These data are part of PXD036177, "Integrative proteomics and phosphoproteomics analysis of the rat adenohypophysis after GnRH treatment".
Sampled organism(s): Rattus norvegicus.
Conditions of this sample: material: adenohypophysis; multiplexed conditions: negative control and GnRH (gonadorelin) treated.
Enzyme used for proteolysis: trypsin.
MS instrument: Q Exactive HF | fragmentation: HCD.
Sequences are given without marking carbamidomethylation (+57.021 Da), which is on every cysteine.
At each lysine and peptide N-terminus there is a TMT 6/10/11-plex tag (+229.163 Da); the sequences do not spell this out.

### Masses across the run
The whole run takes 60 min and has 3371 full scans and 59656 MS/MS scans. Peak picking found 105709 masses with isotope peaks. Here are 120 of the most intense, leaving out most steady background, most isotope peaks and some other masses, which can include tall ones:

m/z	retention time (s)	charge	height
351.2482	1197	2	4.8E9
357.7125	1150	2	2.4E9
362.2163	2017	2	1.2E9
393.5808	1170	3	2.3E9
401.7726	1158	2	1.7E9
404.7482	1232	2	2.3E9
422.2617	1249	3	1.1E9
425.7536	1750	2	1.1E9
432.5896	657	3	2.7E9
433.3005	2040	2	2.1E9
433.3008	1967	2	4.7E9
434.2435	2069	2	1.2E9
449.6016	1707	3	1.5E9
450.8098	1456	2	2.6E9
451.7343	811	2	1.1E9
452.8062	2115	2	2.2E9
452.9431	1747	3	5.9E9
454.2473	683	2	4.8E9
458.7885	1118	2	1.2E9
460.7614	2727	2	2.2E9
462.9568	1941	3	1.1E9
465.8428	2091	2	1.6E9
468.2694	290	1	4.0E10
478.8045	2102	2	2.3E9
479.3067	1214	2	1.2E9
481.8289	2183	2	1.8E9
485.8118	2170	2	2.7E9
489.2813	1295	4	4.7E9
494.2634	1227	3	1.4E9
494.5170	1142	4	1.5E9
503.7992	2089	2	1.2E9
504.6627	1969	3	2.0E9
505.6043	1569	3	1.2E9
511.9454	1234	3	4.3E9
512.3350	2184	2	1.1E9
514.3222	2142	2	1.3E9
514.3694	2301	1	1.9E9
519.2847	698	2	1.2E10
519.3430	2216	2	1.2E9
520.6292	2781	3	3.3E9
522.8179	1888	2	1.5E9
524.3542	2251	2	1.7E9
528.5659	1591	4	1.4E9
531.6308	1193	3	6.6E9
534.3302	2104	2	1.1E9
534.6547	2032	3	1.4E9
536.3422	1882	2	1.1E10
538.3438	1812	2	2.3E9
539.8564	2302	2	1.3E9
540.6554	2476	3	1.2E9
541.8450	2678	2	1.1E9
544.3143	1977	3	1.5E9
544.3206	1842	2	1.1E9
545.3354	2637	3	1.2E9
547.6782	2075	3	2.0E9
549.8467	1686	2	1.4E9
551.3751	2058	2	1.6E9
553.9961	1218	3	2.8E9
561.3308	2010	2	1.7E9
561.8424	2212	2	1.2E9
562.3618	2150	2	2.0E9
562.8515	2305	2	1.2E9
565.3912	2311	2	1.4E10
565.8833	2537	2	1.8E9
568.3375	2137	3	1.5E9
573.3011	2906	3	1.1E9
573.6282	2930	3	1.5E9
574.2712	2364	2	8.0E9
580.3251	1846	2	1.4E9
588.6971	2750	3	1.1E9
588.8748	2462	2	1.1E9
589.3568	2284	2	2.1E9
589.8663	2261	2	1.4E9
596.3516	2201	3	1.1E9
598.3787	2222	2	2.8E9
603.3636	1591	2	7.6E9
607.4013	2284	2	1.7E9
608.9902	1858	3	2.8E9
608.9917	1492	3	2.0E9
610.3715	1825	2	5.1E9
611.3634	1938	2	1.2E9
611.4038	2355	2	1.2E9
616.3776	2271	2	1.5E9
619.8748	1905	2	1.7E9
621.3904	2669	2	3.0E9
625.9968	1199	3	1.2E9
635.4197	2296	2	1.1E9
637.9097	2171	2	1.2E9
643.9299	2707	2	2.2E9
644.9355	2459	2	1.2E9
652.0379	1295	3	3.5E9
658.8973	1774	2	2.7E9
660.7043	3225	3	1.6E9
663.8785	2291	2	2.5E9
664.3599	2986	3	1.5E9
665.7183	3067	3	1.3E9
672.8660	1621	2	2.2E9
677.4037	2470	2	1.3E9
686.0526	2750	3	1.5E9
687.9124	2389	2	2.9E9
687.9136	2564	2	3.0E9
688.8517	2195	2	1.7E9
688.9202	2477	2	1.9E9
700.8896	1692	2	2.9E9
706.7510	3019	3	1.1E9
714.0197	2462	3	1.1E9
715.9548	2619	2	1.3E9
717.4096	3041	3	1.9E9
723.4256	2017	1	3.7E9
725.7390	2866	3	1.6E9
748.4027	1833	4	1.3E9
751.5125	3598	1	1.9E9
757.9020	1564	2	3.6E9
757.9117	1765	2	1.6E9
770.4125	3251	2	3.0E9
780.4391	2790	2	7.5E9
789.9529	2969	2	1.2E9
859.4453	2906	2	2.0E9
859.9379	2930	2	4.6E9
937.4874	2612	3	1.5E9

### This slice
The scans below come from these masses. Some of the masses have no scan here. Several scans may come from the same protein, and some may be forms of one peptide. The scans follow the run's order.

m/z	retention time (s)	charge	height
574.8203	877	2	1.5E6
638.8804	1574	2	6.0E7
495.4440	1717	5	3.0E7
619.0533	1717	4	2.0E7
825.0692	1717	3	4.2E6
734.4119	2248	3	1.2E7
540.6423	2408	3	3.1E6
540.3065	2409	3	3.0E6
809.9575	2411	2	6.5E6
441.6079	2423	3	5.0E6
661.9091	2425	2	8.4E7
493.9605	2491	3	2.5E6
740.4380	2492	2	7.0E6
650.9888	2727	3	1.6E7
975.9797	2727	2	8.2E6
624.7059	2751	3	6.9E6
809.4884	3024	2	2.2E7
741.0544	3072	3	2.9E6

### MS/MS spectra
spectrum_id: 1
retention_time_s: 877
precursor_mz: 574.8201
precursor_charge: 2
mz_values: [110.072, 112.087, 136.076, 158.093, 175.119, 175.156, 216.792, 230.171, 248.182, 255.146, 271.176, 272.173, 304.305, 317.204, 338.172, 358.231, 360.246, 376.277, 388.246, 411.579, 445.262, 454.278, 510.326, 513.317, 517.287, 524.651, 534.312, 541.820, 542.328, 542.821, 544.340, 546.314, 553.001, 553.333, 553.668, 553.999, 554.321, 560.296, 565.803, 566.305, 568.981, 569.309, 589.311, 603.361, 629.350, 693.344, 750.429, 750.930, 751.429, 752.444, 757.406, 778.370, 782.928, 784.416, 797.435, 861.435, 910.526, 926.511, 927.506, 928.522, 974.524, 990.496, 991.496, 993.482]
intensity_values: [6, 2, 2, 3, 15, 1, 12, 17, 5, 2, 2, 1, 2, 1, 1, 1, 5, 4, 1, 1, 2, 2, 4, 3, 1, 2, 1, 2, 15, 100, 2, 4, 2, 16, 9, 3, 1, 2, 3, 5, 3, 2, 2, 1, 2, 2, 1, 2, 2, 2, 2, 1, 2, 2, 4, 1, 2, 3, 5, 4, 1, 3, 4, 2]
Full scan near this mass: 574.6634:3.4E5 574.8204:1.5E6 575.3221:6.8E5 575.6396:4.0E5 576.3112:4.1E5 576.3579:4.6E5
Ion assignments:
| m/z | ion |
|---|---|
| 112.087 | R-NH3 immonium |
| 158.093 | y(1)-NH3 |
| 175.119 | y(1) |
| 230.171 | cleaved tag |
| 271.176 | y(2)-NH3 |
| 317.204 | b(1) |
| 445.262 | b(2) |
| 542.821 | precursor-CH4SO 2+ |
| 546.314 | b(3) |
| 566.305 | precursor-NH3 2+ |
| 629.350 | b(4)-CH4SO |
| 693.344 | b(4) |
| 797.435 | b(6)-CH4SO |
| 861.435 | b(6) |
| 910.526 | b(7)-CH4SO |
| 974.524 | b(7) |
Proposed sequence: SQTM(+15.99)PALR
Certainty: fairly confident, 90%
Protein: Dedicator of cytokinesis 11 (Dock11, A0A0G2JV16)

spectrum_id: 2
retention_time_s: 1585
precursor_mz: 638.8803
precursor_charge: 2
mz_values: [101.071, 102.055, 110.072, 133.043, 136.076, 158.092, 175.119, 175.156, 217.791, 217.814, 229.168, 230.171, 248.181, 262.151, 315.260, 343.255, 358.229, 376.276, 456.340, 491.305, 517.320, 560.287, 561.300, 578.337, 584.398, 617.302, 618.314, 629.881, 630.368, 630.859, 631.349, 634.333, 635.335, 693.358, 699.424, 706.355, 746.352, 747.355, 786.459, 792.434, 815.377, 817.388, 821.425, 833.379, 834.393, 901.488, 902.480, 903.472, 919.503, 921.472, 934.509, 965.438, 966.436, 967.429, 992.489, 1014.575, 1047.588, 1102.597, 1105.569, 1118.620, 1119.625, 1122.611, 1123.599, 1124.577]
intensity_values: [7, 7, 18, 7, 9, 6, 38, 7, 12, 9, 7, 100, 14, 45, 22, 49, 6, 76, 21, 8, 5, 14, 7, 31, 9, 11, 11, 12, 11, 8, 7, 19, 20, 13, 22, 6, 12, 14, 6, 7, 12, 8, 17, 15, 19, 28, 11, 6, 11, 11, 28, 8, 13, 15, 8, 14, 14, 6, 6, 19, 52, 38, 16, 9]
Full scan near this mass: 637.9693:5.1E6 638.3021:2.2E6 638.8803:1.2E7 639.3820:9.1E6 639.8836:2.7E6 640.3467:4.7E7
Ion assignments:
| m/z | ion |
|---|---|
| 101.071 | Q immonium |
| 230.171 | cleaved tag |
| 315.260 | a(1) |
| 343.255 | b(1) |
| 376.276 | y(1) |
| 456.340 | b(2) |
| 491.305 | y(2) |
| 578.337 | y(3) |
| 584.398 | b(3) |
| 629.881 | precursor-H2O 2+ |
| 630.368 | precursor-NH3 2+ |
| 693.358 | y(4) |
| 699.424 | b(4) |
| 786.459 | b(5) |
| 821.425 | y(5) |
| 901.488 | b(6) |
| 934.509 | y(6) |
Proposed sequence: IIQDSDK
Certainty: confident, 99%
Protein: Dedicator of cytokinesis 11 (Dock11, A0A0G2JV16)

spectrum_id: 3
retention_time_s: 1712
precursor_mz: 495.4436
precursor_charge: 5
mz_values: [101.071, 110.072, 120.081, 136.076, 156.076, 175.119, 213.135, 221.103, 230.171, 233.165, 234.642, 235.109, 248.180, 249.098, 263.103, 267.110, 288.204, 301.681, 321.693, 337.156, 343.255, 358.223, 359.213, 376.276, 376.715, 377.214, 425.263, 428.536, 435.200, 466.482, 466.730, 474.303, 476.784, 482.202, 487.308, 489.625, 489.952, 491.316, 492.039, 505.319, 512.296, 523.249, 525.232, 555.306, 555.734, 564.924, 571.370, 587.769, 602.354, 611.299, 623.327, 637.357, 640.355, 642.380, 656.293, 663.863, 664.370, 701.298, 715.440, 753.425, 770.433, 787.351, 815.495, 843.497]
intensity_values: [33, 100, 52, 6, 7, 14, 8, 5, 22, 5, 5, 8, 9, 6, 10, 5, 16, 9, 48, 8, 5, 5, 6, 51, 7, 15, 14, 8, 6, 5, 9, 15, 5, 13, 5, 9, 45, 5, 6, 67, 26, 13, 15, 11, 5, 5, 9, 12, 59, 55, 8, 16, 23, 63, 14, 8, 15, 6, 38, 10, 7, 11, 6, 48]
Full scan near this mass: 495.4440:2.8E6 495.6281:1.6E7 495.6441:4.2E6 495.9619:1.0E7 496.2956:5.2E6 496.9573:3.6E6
Ion assignments:
| m/z | ion |
|---|---|
| 101.071 | Q immonium |
| 110.072 | H immonium |
| 120.081 | F immonium |
| 136.076 | Y immonium |
| 175.119 | y(1) |
| 213.135 | y(3) 2+ |
| 230.171 | cleaved tag |
| 288.204 | y(2) |
| 359.213 | b(1) |
| 425.263 | y(3) |
| 435.200 | int. DYR |
| 492.039 | precursor-NH3 5+ |
| 512.296 | y(4) |
| 523.249 | b(6) 2+ |
| 525.232 | b(10) 3+ |
| 587.769 | b(7) 2+ |
| 611.299 | b(3) |
| 623.327 | y(5)-NH3 |
| 640.355 | y(5) |
| 656.293 | b(8) 2+ |
| 787.351 | b(10) 2+ |
Proposed sequence: EHDYRDEHFDFIQSHIR
Certainty: confident, 99%
Protein: Cytoplasmic dynein 1 light intermediate chain 1 (Dync1li1, Q9QXU8)

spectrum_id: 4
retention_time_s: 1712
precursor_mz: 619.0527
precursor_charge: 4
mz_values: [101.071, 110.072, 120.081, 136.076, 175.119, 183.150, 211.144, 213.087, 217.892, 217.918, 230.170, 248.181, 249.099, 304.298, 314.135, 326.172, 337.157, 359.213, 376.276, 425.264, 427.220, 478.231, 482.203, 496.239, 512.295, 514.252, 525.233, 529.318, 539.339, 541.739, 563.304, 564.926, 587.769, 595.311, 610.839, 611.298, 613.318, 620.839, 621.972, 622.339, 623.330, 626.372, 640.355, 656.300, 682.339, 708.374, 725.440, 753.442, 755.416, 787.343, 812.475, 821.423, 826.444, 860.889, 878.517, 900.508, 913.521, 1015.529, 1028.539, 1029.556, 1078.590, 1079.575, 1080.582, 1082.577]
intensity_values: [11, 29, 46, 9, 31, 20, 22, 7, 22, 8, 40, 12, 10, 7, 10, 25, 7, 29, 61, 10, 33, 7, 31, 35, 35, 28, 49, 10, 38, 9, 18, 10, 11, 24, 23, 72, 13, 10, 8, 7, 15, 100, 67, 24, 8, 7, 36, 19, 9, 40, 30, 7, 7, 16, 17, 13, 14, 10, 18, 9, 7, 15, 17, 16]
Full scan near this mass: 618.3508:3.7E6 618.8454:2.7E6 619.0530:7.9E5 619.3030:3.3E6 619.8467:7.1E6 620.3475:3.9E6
Same neutral mass as scan 3, at another charge and at about the same time. Shared peaks include scan 3's b(7) 2+, b(8) 2+, b(10) 2+, b(10) 3+, y(1), y(3), y(4) and y(5).
Ion assignments:
| m/z | ion |
|---|---|
| 101.071 | Q immonium |
| 110.072 | H immonium |
| 120.081 | F immonium |
| 136.076 | Y immonium |
| 175.119 | y(1) |
| 230.170 | cleaved tag |
| 359.213 | b(1) |
| 425.264 | y(3) |
| 512.295 | y(4) |
| 514.252 | b(6)-H2O 2+ |
| 525.233 | b(10) 3+ |
| 587.769 | b(7) 2+ |
| 611.298 | b(3) |
| 622.339 | y(5)-H2O |
| 623.330 | y(5)-NH3 |
| 640.355 | y(5) |
| 656.300 | b(8) 2+ |
| 753.442 | y(6) |
| 787.343 | b(10) 2+ |
| 860.889 | b(11) 2+ |
| 900.508 | y(7) |
| 1015.529 | y(8) |
Proposed sequence: EHDYRDEHFDFIQSHIR
Certainty: confident, 99%
Protein: Cytoplasmic dynein 1 light intermediate chain 1 (Dync1li1, Q9QXU8)

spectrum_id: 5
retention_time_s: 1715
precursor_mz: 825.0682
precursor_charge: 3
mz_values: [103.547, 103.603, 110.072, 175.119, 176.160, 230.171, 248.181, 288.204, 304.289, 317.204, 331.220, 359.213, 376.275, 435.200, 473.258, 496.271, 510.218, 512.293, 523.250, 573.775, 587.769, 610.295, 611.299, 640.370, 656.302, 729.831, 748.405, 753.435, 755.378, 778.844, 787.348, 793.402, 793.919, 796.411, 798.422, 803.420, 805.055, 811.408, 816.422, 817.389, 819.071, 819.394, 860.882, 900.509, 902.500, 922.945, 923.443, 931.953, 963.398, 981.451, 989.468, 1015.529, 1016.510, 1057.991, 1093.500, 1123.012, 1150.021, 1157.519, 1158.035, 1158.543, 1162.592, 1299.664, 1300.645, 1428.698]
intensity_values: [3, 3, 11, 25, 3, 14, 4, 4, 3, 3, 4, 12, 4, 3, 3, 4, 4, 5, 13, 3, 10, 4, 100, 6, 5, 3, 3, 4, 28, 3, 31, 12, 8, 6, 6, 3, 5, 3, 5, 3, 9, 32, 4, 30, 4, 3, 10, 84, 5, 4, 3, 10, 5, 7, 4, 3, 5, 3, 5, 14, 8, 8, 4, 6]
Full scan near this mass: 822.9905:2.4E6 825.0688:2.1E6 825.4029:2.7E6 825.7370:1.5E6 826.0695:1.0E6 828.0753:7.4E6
The same neutral mass as scan 4, at another charge and at about the same time. Recurring here: scan 4's b(8) 2+, b(10) 2+, b(11) 2+, y(1), y(4), y(6), y(7) and y(8).
Ion assignments:
| m/z | ion |
|---|---|
| 110.072 | H immonium |
| 175.119 | y(1) |
| 230.171 | cleaved tag |
| 288.204 | y(2) |
| 331.220 | a(1) |
| 359.213 | b(1) |
| 435.200 | int. DYR |
| 496.271 | b(2) |
| 512.293 | y(4) |
| 523.250 | b(6) 2+ |
| 587.769 | b(7) 2+ |
| 611.299 | b(3) |
| 656.302 | b(8) 2+ |
| 729.831 | b(9) 2+ |
| 753.435 | y(6) |
| 778.844 | b(10)-NH3 2+ |
| 787.348 | b(10) 2+ |
| 819.071 | precursor-H2O 3+ |
| 819.394 | precursor-NH3 3+ |
| 860.882 | b(11) 2+ |
| 900.509 | y(7) |
| 922.945 | y(14)-H2O 2+ |
| 923.443 | y(14)-NH3 2+ |
| 931.953 | y(14) 2+ |
| 981.451 | b(13) 2+ |
| 989.468 | y(15) 2+ |
| 1015.529 | y(8) |
| 1057.991 | y(16) 2+ |
| 1093.500 | b(15) 2+ |
| 1157.519 | b(7)-NH3 |
| 1162.592 | y(9) |
| 1299.664 | y(10) |
| 1428.698 | y(11) |
Proposed sequence: EHDYRDEHFDFIQSHIR
Certainty: confident, 99%
Protein: Cytoplasmic dynein 1 light intermediate chain 1 (Dync1li1, Q9QXU8)

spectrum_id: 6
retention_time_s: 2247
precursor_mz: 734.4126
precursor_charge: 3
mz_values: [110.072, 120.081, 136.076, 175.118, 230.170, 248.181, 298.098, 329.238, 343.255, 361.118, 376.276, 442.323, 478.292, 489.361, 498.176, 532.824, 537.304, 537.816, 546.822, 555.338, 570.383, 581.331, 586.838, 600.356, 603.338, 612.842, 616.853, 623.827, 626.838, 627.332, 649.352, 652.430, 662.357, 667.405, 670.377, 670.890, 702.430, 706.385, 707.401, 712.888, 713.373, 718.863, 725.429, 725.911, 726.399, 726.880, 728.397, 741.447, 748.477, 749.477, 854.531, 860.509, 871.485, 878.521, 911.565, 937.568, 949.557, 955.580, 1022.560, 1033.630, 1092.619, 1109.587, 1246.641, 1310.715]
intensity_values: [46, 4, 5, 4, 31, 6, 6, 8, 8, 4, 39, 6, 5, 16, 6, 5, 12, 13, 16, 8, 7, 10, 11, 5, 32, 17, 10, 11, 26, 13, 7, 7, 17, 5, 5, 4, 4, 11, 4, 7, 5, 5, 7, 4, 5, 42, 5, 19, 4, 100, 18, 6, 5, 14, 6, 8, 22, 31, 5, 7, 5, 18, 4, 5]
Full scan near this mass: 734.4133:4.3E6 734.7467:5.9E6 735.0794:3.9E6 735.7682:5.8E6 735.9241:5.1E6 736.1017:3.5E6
Ion assignments:
| m/z | ion |
|---|---|
| 110.072 | H immonium |
| 136.076 | Y immonium |
| 230.170 | cleaved tag |
| 298.098 | int. HC |
| 329.238 | b(1) |
| 361.118 | int. CAE |
| 376.276 | y(1) |
| 442.323 | b(2) |
| 489.361 | y(2) |
| 498.176 | int. HCAE |
| 537.816 | b(8)-H2O 2+ |
| 546.822 | b(8) 2+ |
| 570.383 | b(3) |
| 623.827 | y(8) 2+ |
| 626.838 | b(9) 2+ |
| 652.430 | y(3) |
| 662.357 | b(10) 2+ |
| 726.880 | b(11) 2+ |
| 741.447 | b(5) |
| 749.477 | y(4) |
| 854.531 | b(6) |
| 860.509 | y(5)-H2O |
| 878.521 | y(5) |
| 937.568 | b(7)-H2O |
| 949.557 | y(6) |
| 955.580 | b(7) |
| 1109.587 | y(7) |
| 1246.641 | y(8) |
Proposed sequence: VLQGNITHCAEPYIK
Certainty: confident, 99%
Protein: Dedicator of cytokinesis 11 (Dock11, A0A0G2JV16)

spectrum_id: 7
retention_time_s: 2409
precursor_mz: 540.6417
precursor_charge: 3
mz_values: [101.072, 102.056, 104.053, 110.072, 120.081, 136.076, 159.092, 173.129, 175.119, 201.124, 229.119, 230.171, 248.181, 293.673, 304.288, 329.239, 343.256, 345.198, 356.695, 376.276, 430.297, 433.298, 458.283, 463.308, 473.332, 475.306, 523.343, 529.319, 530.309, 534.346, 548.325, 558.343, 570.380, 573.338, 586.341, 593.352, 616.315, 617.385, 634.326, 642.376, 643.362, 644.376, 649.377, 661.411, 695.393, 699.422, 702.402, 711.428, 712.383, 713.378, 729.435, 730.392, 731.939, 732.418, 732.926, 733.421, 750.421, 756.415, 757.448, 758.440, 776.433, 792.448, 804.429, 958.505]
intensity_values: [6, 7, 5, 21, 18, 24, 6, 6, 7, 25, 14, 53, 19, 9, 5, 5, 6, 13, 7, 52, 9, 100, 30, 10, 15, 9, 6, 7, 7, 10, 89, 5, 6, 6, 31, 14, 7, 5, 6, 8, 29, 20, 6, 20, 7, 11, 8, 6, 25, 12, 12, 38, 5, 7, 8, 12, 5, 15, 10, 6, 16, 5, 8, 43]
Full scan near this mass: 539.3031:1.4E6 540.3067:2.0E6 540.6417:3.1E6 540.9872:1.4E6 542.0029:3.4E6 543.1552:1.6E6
Ion assignments:
| m/z | ion |
|---|---|
| 101.072 | Q immonium |
| 173.129 | int. SL-CO |
| 201.124 | int. SL |
| 229.119 | int. LD |
| 230.171 | cleaved tag |
| 345.198 | b(1) |
| 376.276 | y(1) |
| 433.298 | y(2) |
| 458.283 | b(2) |
| 530.309 | y(3)-H2O |
| 548.325 | y(3) |
| 558.343 | a(3) |
| 586.341 | b(3) |
| 643.362 | b(4) |
| 661.411 | y(4) |
| 702.402 | a(5) |
| 712.383 | b(5)-H2O |
| 730.392 | b(5) |
| 776.433 | y(5) |
| 958.505 | b(7) |
Proposed sequence: DLQGSLDLDGK isolated at M+1
Certainty: confident, 99%
Protein: Dedicator of cytokinesis 11 (Dock11, A0A0G2JV16)

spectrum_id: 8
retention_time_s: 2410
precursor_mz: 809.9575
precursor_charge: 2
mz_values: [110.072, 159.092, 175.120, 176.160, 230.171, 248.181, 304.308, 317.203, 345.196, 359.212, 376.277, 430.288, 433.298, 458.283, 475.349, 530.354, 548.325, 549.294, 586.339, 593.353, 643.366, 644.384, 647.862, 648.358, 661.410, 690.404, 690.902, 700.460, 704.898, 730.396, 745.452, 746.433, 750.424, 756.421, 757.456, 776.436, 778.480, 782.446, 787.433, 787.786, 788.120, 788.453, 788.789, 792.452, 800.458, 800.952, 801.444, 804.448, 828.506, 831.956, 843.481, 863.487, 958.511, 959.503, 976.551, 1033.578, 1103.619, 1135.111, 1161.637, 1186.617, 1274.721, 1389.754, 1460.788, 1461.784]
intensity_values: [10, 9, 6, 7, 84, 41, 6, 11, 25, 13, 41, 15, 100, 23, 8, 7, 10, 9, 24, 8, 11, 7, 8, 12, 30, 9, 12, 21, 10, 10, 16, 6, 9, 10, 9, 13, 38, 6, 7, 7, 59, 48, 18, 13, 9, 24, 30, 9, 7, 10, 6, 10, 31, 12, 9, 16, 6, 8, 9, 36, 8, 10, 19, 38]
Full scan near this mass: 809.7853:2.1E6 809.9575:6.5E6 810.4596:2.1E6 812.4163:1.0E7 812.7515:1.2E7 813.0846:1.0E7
Ion assignments:
| m/z | ion |
|---|---|
| 230.171 | cleaved tag |
| 317.203 | a(1) |
| 345.196 | b(1) |
| 376.277 | y(1) |
| 430.288 | a(2) |
| 433.298 | y(2) |
| 458.283 | b(2) |
| 548.325 | y(3) |
| 586.339 | b(3) |
| 643.366 | b(4) |
| 644.384 | y(4)-NH3 |
| 661.410 | y(4) |
| 730.396 | b(5) |
| 776.436 | y(5) |
| 800.952 | precursor-H2O 2+ |
| 801.444 | precursor-NH3 2+ |
| 843.481 | b(6) |
| 958.511 | b(7) |
| 976.551 | y(7) |
| 1033.578 | y(8) |
| 1161.637 | y(9) |
| 1186.617 | b(9) |
| 1274.721 | y(10) |
Proposed sequence: DLQGSLDLDGK
Certainty: confident, 99%
Protein: Dedicator of cytokinesis 11 (Dock11, A0A0G2JV16)

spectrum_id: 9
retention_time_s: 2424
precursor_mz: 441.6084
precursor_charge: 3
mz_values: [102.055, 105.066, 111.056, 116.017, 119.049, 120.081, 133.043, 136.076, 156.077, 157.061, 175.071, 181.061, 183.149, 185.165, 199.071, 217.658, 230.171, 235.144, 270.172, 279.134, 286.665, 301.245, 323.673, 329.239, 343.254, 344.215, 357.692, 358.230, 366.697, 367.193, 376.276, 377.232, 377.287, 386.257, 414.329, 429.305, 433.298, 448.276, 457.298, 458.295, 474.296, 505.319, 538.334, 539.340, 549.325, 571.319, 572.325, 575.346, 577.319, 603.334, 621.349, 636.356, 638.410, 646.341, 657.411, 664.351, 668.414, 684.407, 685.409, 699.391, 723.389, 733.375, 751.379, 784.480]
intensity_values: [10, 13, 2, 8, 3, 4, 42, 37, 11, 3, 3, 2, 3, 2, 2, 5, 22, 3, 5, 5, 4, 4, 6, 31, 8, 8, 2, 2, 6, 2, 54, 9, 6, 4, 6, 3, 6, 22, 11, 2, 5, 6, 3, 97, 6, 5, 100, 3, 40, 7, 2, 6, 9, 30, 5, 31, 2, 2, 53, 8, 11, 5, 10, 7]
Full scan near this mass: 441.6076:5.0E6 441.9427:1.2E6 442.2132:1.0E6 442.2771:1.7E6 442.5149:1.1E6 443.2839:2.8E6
Ion assignments:
| m/z | ion |
|---|---|
| 136.076 | Y immonium |
| 230.171 | cleaved tag |
| 270.172 | y(2) 2+ |
| 344.215 | b(1) |
| 376.276 | y(1) |
| 429.305 | a(2) |
| 457.298 | b(2) |
| 539.340 | y(2) |
| 572.325 | b(3) |
| 638.410 | y(3) |
| 657.411 | a(4) |
| 685.409 | b(4) |
| 784.480 | b(5) |
Proposed sequence: NIDLVYK
Certainty: confident, 99%
Protein: Cytoplasmic dynein 1 light intermediate chain 1 (Dync1li1, Q9QXU8)

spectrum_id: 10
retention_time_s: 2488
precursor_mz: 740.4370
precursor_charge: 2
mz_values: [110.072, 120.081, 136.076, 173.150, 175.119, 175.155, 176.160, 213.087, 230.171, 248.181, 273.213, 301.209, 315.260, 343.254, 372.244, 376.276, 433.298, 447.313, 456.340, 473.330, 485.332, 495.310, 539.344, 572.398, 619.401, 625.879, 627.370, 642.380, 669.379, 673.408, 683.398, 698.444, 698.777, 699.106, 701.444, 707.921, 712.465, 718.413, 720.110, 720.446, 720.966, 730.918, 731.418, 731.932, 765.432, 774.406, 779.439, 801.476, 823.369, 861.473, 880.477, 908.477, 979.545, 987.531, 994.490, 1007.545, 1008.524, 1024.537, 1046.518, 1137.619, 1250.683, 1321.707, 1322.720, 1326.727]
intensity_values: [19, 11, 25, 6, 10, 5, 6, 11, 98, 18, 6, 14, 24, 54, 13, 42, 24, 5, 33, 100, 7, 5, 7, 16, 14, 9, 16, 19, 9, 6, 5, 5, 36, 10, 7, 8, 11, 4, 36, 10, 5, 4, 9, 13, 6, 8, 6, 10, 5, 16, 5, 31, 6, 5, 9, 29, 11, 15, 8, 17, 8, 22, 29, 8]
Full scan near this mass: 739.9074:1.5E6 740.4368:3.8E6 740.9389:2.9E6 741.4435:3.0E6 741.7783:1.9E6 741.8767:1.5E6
Ion assignments:
| m/z | ion |
|---|---|
| 136.076 | Y immonium |
| 230.171 | cleaved tag |
| 315.260 | a(1) |
| 343.254 | b(1) |
| 376.276 | y(1) |
| 456.340 | b(2) |
| 473.330 | y(2) |
| 572.398 | y(3) |
| 619.401 | b(3) |
| 701.444 | y(4) |
| 731.932 | precursor-NH3 2+ |
| 779.439 | b(4) |
| 861.473 | y(5) |
| 880.477 | a(5) |
| 908.477 | b(5) |
| 979.545 | a(6) |
| 1007.545 | b(6) |
| 1024.537 | y(6) |
| 1137.619 | y(7) |
Proposed sequence: ILYCEVPK
Certainty: confident, 99%
Protein: Carbohydrate sulfotransferase (Chst9, F1M862)

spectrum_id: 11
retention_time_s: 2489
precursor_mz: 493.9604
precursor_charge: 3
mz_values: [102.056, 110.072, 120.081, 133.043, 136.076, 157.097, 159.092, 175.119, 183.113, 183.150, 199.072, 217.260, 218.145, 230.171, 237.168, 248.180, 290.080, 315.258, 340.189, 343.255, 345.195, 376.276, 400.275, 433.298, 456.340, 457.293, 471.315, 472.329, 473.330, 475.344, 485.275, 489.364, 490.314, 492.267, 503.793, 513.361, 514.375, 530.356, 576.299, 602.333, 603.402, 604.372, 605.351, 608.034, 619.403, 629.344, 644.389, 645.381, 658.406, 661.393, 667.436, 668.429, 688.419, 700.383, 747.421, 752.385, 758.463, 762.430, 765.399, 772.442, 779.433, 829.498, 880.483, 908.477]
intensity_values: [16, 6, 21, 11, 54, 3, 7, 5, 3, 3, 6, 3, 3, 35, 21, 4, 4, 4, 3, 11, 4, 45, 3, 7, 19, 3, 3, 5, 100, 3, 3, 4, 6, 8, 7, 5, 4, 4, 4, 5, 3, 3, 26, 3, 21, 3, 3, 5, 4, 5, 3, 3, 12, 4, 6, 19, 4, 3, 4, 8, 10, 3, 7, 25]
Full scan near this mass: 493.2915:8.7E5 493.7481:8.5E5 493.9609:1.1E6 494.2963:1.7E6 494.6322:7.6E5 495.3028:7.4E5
The same neutral mass as scan 10, in a different charge state and at about the same time. The peaks in common include scan 10's b(1), b(2), b(3), b(4), b(5), y(1) and y(2).
Ion assignments:
| m/z | ion |
|---|---|
| 102.056 | E immonium |
| 133.043 | C(cam) immonium |
| 136.076 | Y immonium |
| 230.171 | cleaved tag |
| 237.168 | y(2) 2+ |
| 290.080 | int. CE |
| 315.258 | a(1) |
| 343.255 | b(1) |
| 376.276 | y(1) |
| 456.340 | b(2) |
| 473.330 | y(2) |
| 619.403 | b(3) |
| 779.433 | b(4) |
| 880.483 | a(5) |
| 908.477 | b(5) |
Proposed sequence: ILYCEVPK
Certainty: confident, 99%
Protein: Carbohydrate sulfotransferase (Chst9, F1M862)

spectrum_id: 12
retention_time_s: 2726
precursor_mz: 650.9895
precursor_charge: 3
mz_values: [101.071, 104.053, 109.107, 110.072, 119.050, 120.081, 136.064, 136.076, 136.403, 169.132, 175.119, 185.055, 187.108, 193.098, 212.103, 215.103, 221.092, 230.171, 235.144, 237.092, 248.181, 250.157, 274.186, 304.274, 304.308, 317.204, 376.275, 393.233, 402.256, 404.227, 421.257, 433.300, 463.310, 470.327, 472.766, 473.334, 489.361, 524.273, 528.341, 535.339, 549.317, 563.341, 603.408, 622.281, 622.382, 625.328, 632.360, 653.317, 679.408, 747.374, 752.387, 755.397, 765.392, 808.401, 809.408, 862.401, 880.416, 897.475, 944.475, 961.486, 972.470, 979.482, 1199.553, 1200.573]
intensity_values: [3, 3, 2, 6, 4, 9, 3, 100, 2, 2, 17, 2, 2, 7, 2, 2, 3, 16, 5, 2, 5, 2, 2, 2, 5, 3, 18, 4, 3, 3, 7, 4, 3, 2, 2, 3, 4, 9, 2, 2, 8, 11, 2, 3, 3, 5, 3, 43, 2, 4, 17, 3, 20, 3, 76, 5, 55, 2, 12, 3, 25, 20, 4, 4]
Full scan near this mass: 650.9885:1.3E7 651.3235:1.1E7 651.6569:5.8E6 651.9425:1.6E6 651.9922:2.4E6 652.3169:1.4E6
Ion assignments:
| m/z | ion |
|---|---|
| 101.071 | Q immonium |
| 104.053 | M immonium |
| 120.081 | F immonium |
| 136.076 | Y immonium |
| 175.119 | y(1) |
| 187.108 | int. VD-CO |
| 193.098 | int. GY-CO |
| 215.103 | int. VD |
| 221.092 | int. GY |
| 230.171 | cleaved tag |
| 274.186 | y(2) |
| 393.233 | b(1) |
| 404.227 | y(3)-NH3 |
| 421.257 | y(3) |
| 524.273 | b(2) |
| 549.317 | y(4) |
| 625.328 | a(3) |
| 653.317 | b(3) |
| 747.374 | y(6)-H2O |
| 752.387 | b(4) |
| 765.392 | y(6) |
| 809.408 | b(5) |
| 862.401 | y(7)-H2O |
| 880.416 | y(7) |
| 944.475 | a(6) |
| 972.470 | b(6) |
| 979.482 | y(8) |
Proposed sequence: YMEVGYVDDTQFVR
Certainty: confident, 99%
Protein: Mature alpha chain of major histocompatibility complex class I antigen (RT1.A2(0), Q95567)

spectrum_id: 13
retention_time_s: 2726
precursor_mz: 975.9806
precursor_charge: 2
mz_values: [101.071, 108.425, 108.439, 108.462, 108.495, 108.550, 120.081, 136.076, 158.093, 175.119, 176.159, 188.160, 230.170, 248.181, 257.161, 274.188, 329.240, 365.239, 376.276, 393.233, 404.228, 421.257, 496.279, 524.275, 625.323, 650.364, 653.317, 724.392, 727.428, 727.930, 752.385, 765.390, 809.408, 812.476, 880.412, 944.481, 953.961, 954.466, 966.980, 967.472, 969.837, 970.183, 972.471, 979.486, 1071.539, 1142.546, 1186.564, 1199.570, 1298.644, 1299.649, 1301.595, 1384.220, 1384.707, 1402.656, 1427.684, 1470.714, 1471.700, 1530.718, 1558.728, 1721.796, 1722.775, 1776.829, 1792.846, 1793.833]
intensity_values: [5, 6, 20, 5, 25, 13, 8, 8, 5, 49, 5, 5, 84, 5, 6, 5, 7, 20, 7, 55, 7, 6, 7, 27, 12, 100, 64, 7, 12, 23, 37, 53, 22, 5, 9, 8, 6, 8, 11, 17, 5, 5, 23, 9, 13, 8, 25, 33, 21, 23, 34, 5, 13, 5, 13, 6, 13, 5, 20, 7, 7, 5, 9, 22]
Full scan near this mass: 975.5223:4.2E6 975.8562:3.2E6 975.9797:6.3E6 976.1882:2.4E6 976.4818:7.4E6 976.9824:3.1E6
Same neutral mass as scan 12, in a different charge state and at about the same time. Recurring here: that scan's b(5), b(6), y(1), y(2), y(3), y(6), y(7) and y(8).
Ion assignments:
| m/z | ion |
|---|---|
| 101.071 | Q immonium |
| 120.081 | F immonium |
| 136.076 | Y immonium |
| 158.093 | y(1)-NH3 |
| 175.119 | y(1) |
| 230.170 | cleaved tag |
| 257.161 | y(2)-NH3 |
| 274.188 | y(2) |
| 365.239 | a(1) |
| 393.233 | b(1) |
| 404.228 | y(3)-NH3 |
| 421.257 | y(3) |
| 496.279 | a(2) |
| 524.275 | b(2) |
| 625.323 | a(3) |
| 650.364 | y(5) |
| 653.317 | b(3) |
| 724.392 | a(4) |
| 752.385 | b(4) |
| 765.390 | y(6) |
| 809.408 | b(5) |
| 880.412 | y(7) |
| 944.481 | a(6) |
| 954.466 | b(6)-H2O |
| 966.980 | precursor-H2O 2+ |
| 967.472 | precursor-NH3 2+ |
| 972.471 | b(6) |
| 979.486 | y(8) |
| 1071.539 | b(7) |
| 1142.546 | y(9) |
| 1186.564 | b(8) |
| 1199.570 | y(10) |
| 1298.644 | y(11) |
| 1299.649 | y(11) iso1 |
| 1301.595 | b(9) |
| 1427.684 | y(12) |
| 1558.728 | y(13) |
| 1776.829 | b(13) |
Proposed sequence: YMEVGYVDDTQFVR
Certainty: confident, 99%
Protein: Mature alpha chain of major histocompatibility complex class I antigen (RT1.A2(0), Q95567)

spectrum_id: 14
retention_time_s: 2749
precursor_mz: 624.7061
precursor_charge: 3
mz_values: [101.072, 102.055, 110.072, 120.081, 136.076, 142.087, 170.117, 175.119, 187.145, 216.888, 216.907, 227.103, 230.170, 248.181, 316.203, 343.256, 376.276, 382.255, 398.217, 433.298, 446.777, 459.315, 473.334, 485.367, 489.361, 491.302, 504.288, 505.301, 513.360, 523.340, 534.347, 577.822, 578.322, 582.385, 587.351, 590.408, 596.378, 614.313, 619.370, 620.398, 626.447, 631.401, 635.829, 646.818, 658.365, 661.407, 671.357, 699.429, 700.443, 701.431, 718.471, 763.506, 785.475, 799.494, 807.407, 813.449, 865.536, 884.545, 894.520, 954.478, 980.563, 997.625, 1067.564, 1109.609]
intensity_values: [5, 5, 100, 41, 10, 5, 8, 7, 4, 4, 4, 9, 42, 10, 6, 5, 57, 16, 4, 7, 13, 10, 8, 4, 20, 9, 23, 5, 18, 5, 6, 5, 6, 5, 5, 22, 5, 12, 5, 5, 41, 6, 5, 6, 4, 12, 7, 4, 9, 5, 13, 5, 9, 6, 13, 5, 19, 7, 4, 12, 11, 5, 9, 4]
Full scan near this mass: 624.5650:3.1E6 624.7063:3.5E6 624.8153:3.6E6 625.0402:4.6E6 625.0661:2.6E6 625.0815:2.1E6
Ion assignments:
| m/z | ion |
|---|---|
| 101.072 | Q immonium |
| 102.055 | E immonium |
| 110.072 | H immonium |
| 120.081 | F immonium |
| 230.170 | cleaved tag |
| 343.256 | b(1) |
| 376.276 | y(1) |
| 382.255 | b(5) 2+ |
| 446.777 | b(6) 2+ |
| 485.367 | a(3) |
| 489.361 | y(2) |
| 504.288 | b(7) 2+ |
| 513.360 | b(3) |
| 577.822 | b(8) 2+ |
| 578.322 | b(8) 2+ iso1 |
| 590.408 | y(3) |
| 626.447 | b(4) |
| 718.471 | y(4) |
| 763.506 | b(5) |
| 865.536 | y(5) |
| 980.563 | y(6) |
| 1109.609 | y(7) |
Proposed sequence: IGILHEN(+0.98)FQTLK
Certainty: confident, 99%
Protein: Cytoplasmic dynein 1 light intermediate chain 1 (Dync1li1, Q9QXU8)

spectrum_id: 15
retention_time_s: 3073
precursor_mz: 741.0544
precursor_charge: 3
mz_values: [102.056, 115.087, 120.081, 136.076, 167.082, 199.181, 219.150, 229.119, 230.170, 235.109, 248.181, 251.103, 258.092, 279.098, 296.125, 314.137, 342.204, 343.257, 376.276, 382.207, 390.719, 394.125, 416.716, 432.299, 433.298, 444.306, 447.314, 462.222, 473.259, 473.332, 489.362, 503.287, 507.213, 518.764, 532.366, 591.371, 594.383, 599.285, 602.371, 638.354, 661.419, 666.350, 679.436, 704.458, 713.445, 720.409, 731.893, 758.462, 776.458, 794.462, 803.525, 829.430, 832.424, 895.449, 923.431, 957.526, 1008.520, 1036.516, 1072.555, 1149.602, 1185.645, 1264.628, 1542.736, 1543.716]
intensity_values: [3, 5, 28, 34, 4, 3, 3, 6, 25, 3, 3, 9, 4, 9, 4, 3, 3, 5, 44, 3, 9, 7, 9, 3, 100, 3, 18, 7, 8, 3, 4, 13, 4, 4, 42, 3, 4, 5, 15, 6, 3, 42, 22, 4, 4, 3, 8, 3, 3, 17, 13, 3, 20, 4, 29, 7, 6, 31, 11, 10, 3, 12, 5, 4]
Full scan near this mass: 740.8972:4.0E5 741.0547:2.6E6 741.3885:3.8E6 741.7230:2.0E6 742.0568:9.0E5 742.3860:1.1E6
Ion assignments:
| m/z | ion |
|---|---|
| 120.081 | F immonium |
| 136.076 | Y immonium |
| 229.119 | int. ID |
| 230.170 | cleaved tag |
| 251.103 | int. DY-CO |
| 258.092 | int. PC |
| 279.098 | int. DY |
| 342.204 | int. LID |
| 343.257 | b(1) |
| 376.276 | y(1) |
| 394.125 | int. DYD |
| 433.298 | y(2) |
| 503.287 | b(2) |
| 507.213 | int. IDYD |
| 532.366 | y(3) |
| 599.285 | int. PCLID |
| 638.354 | a(3) |
| 666.350 | b(3) |
| 679.436 | y(4) |
| 776.458 | y(5)-H2O |
| 794.462 | y(5) |
| 923.431 | b(5) |
| 957.526 | y(6) |
| 1008.520 | a(6) |
| 1036.516 | b(6) |
| 1072.555 | y(7) |
| 1149.602 | b(7) |
| 1185.645 | y(8) |
| 1264.628 | b(8) |
Proposed sequence: LCYPCLIDYDFVGK
Certainty: confident, 99%
Protein: Carbohydrate sulfotransferase (Chst9, F1M862)

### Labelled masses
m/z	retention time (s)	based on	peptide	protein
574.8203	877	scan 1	SQTM(+15.99)PALR	Dock11
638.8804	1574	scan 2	IIQDSDK	Dock11
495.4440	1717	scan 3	EHDYRDEHFDFIQSHIR	Dync1li1
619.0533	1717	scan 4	EHDYRDEHFDFIQSHIR	Dync1li1
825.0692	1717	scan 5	EHDYRDEHFDFIQSHIR	Dync1li1
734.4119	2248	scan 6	VLQGNITHCAEPYIK	Dock11
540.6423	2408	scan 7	DLQGSLDLDGK isolated at M+1	Dock11
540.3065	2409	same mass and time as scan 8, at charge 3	DLQGSLDLDGK	Dock11
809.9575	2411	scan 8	DLQGSLDLDGK	Dock11
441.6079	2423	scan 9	NIDLVYK	Dync1li1
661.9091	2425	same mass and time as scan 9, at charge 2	NIDLVYK	Dync1li1
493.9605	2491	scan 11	ILYCEVPK	Chst9
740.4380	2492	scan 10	ILYCEVPK	Chst9
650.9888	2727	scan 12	YMEVGYVDDTQFVR	RT1.A2(0)
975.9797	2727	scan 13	YMEVGYVDDTQFVR	RT1.A2(0)
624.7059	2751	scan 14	IGILHEN(+0.98)FQTLK	Dync1li1
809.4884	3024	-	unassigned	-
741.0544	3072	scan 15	LCYPCLIDYDFVGK	Chst9

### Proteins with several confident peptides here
- Scans 1, 2, 6, 7 and 8: 4 peptides of Dedicator of cytokinesis 11 (Dock11, A0A0G2JV16). These scans cover residues 484-498, 537-547, 1363-1370 and 1827-1833 of its 2086 residues.
- Scans 3, 4, 5, 9 and 14: 3 peptides of Cytoplasmic dynein 1 light intermediate chain 1 (Dync1li1, Q9QXU8). These scans cover residues 256-272, 292-298 and 333-344 of its 523 residues.
- Scans 10, 11 and 15: 2 peptides of Carbohydrate sulfotransferase (Chst9, F1M862). These scans cover residues 185-192 and 327-340 of its 414 residues.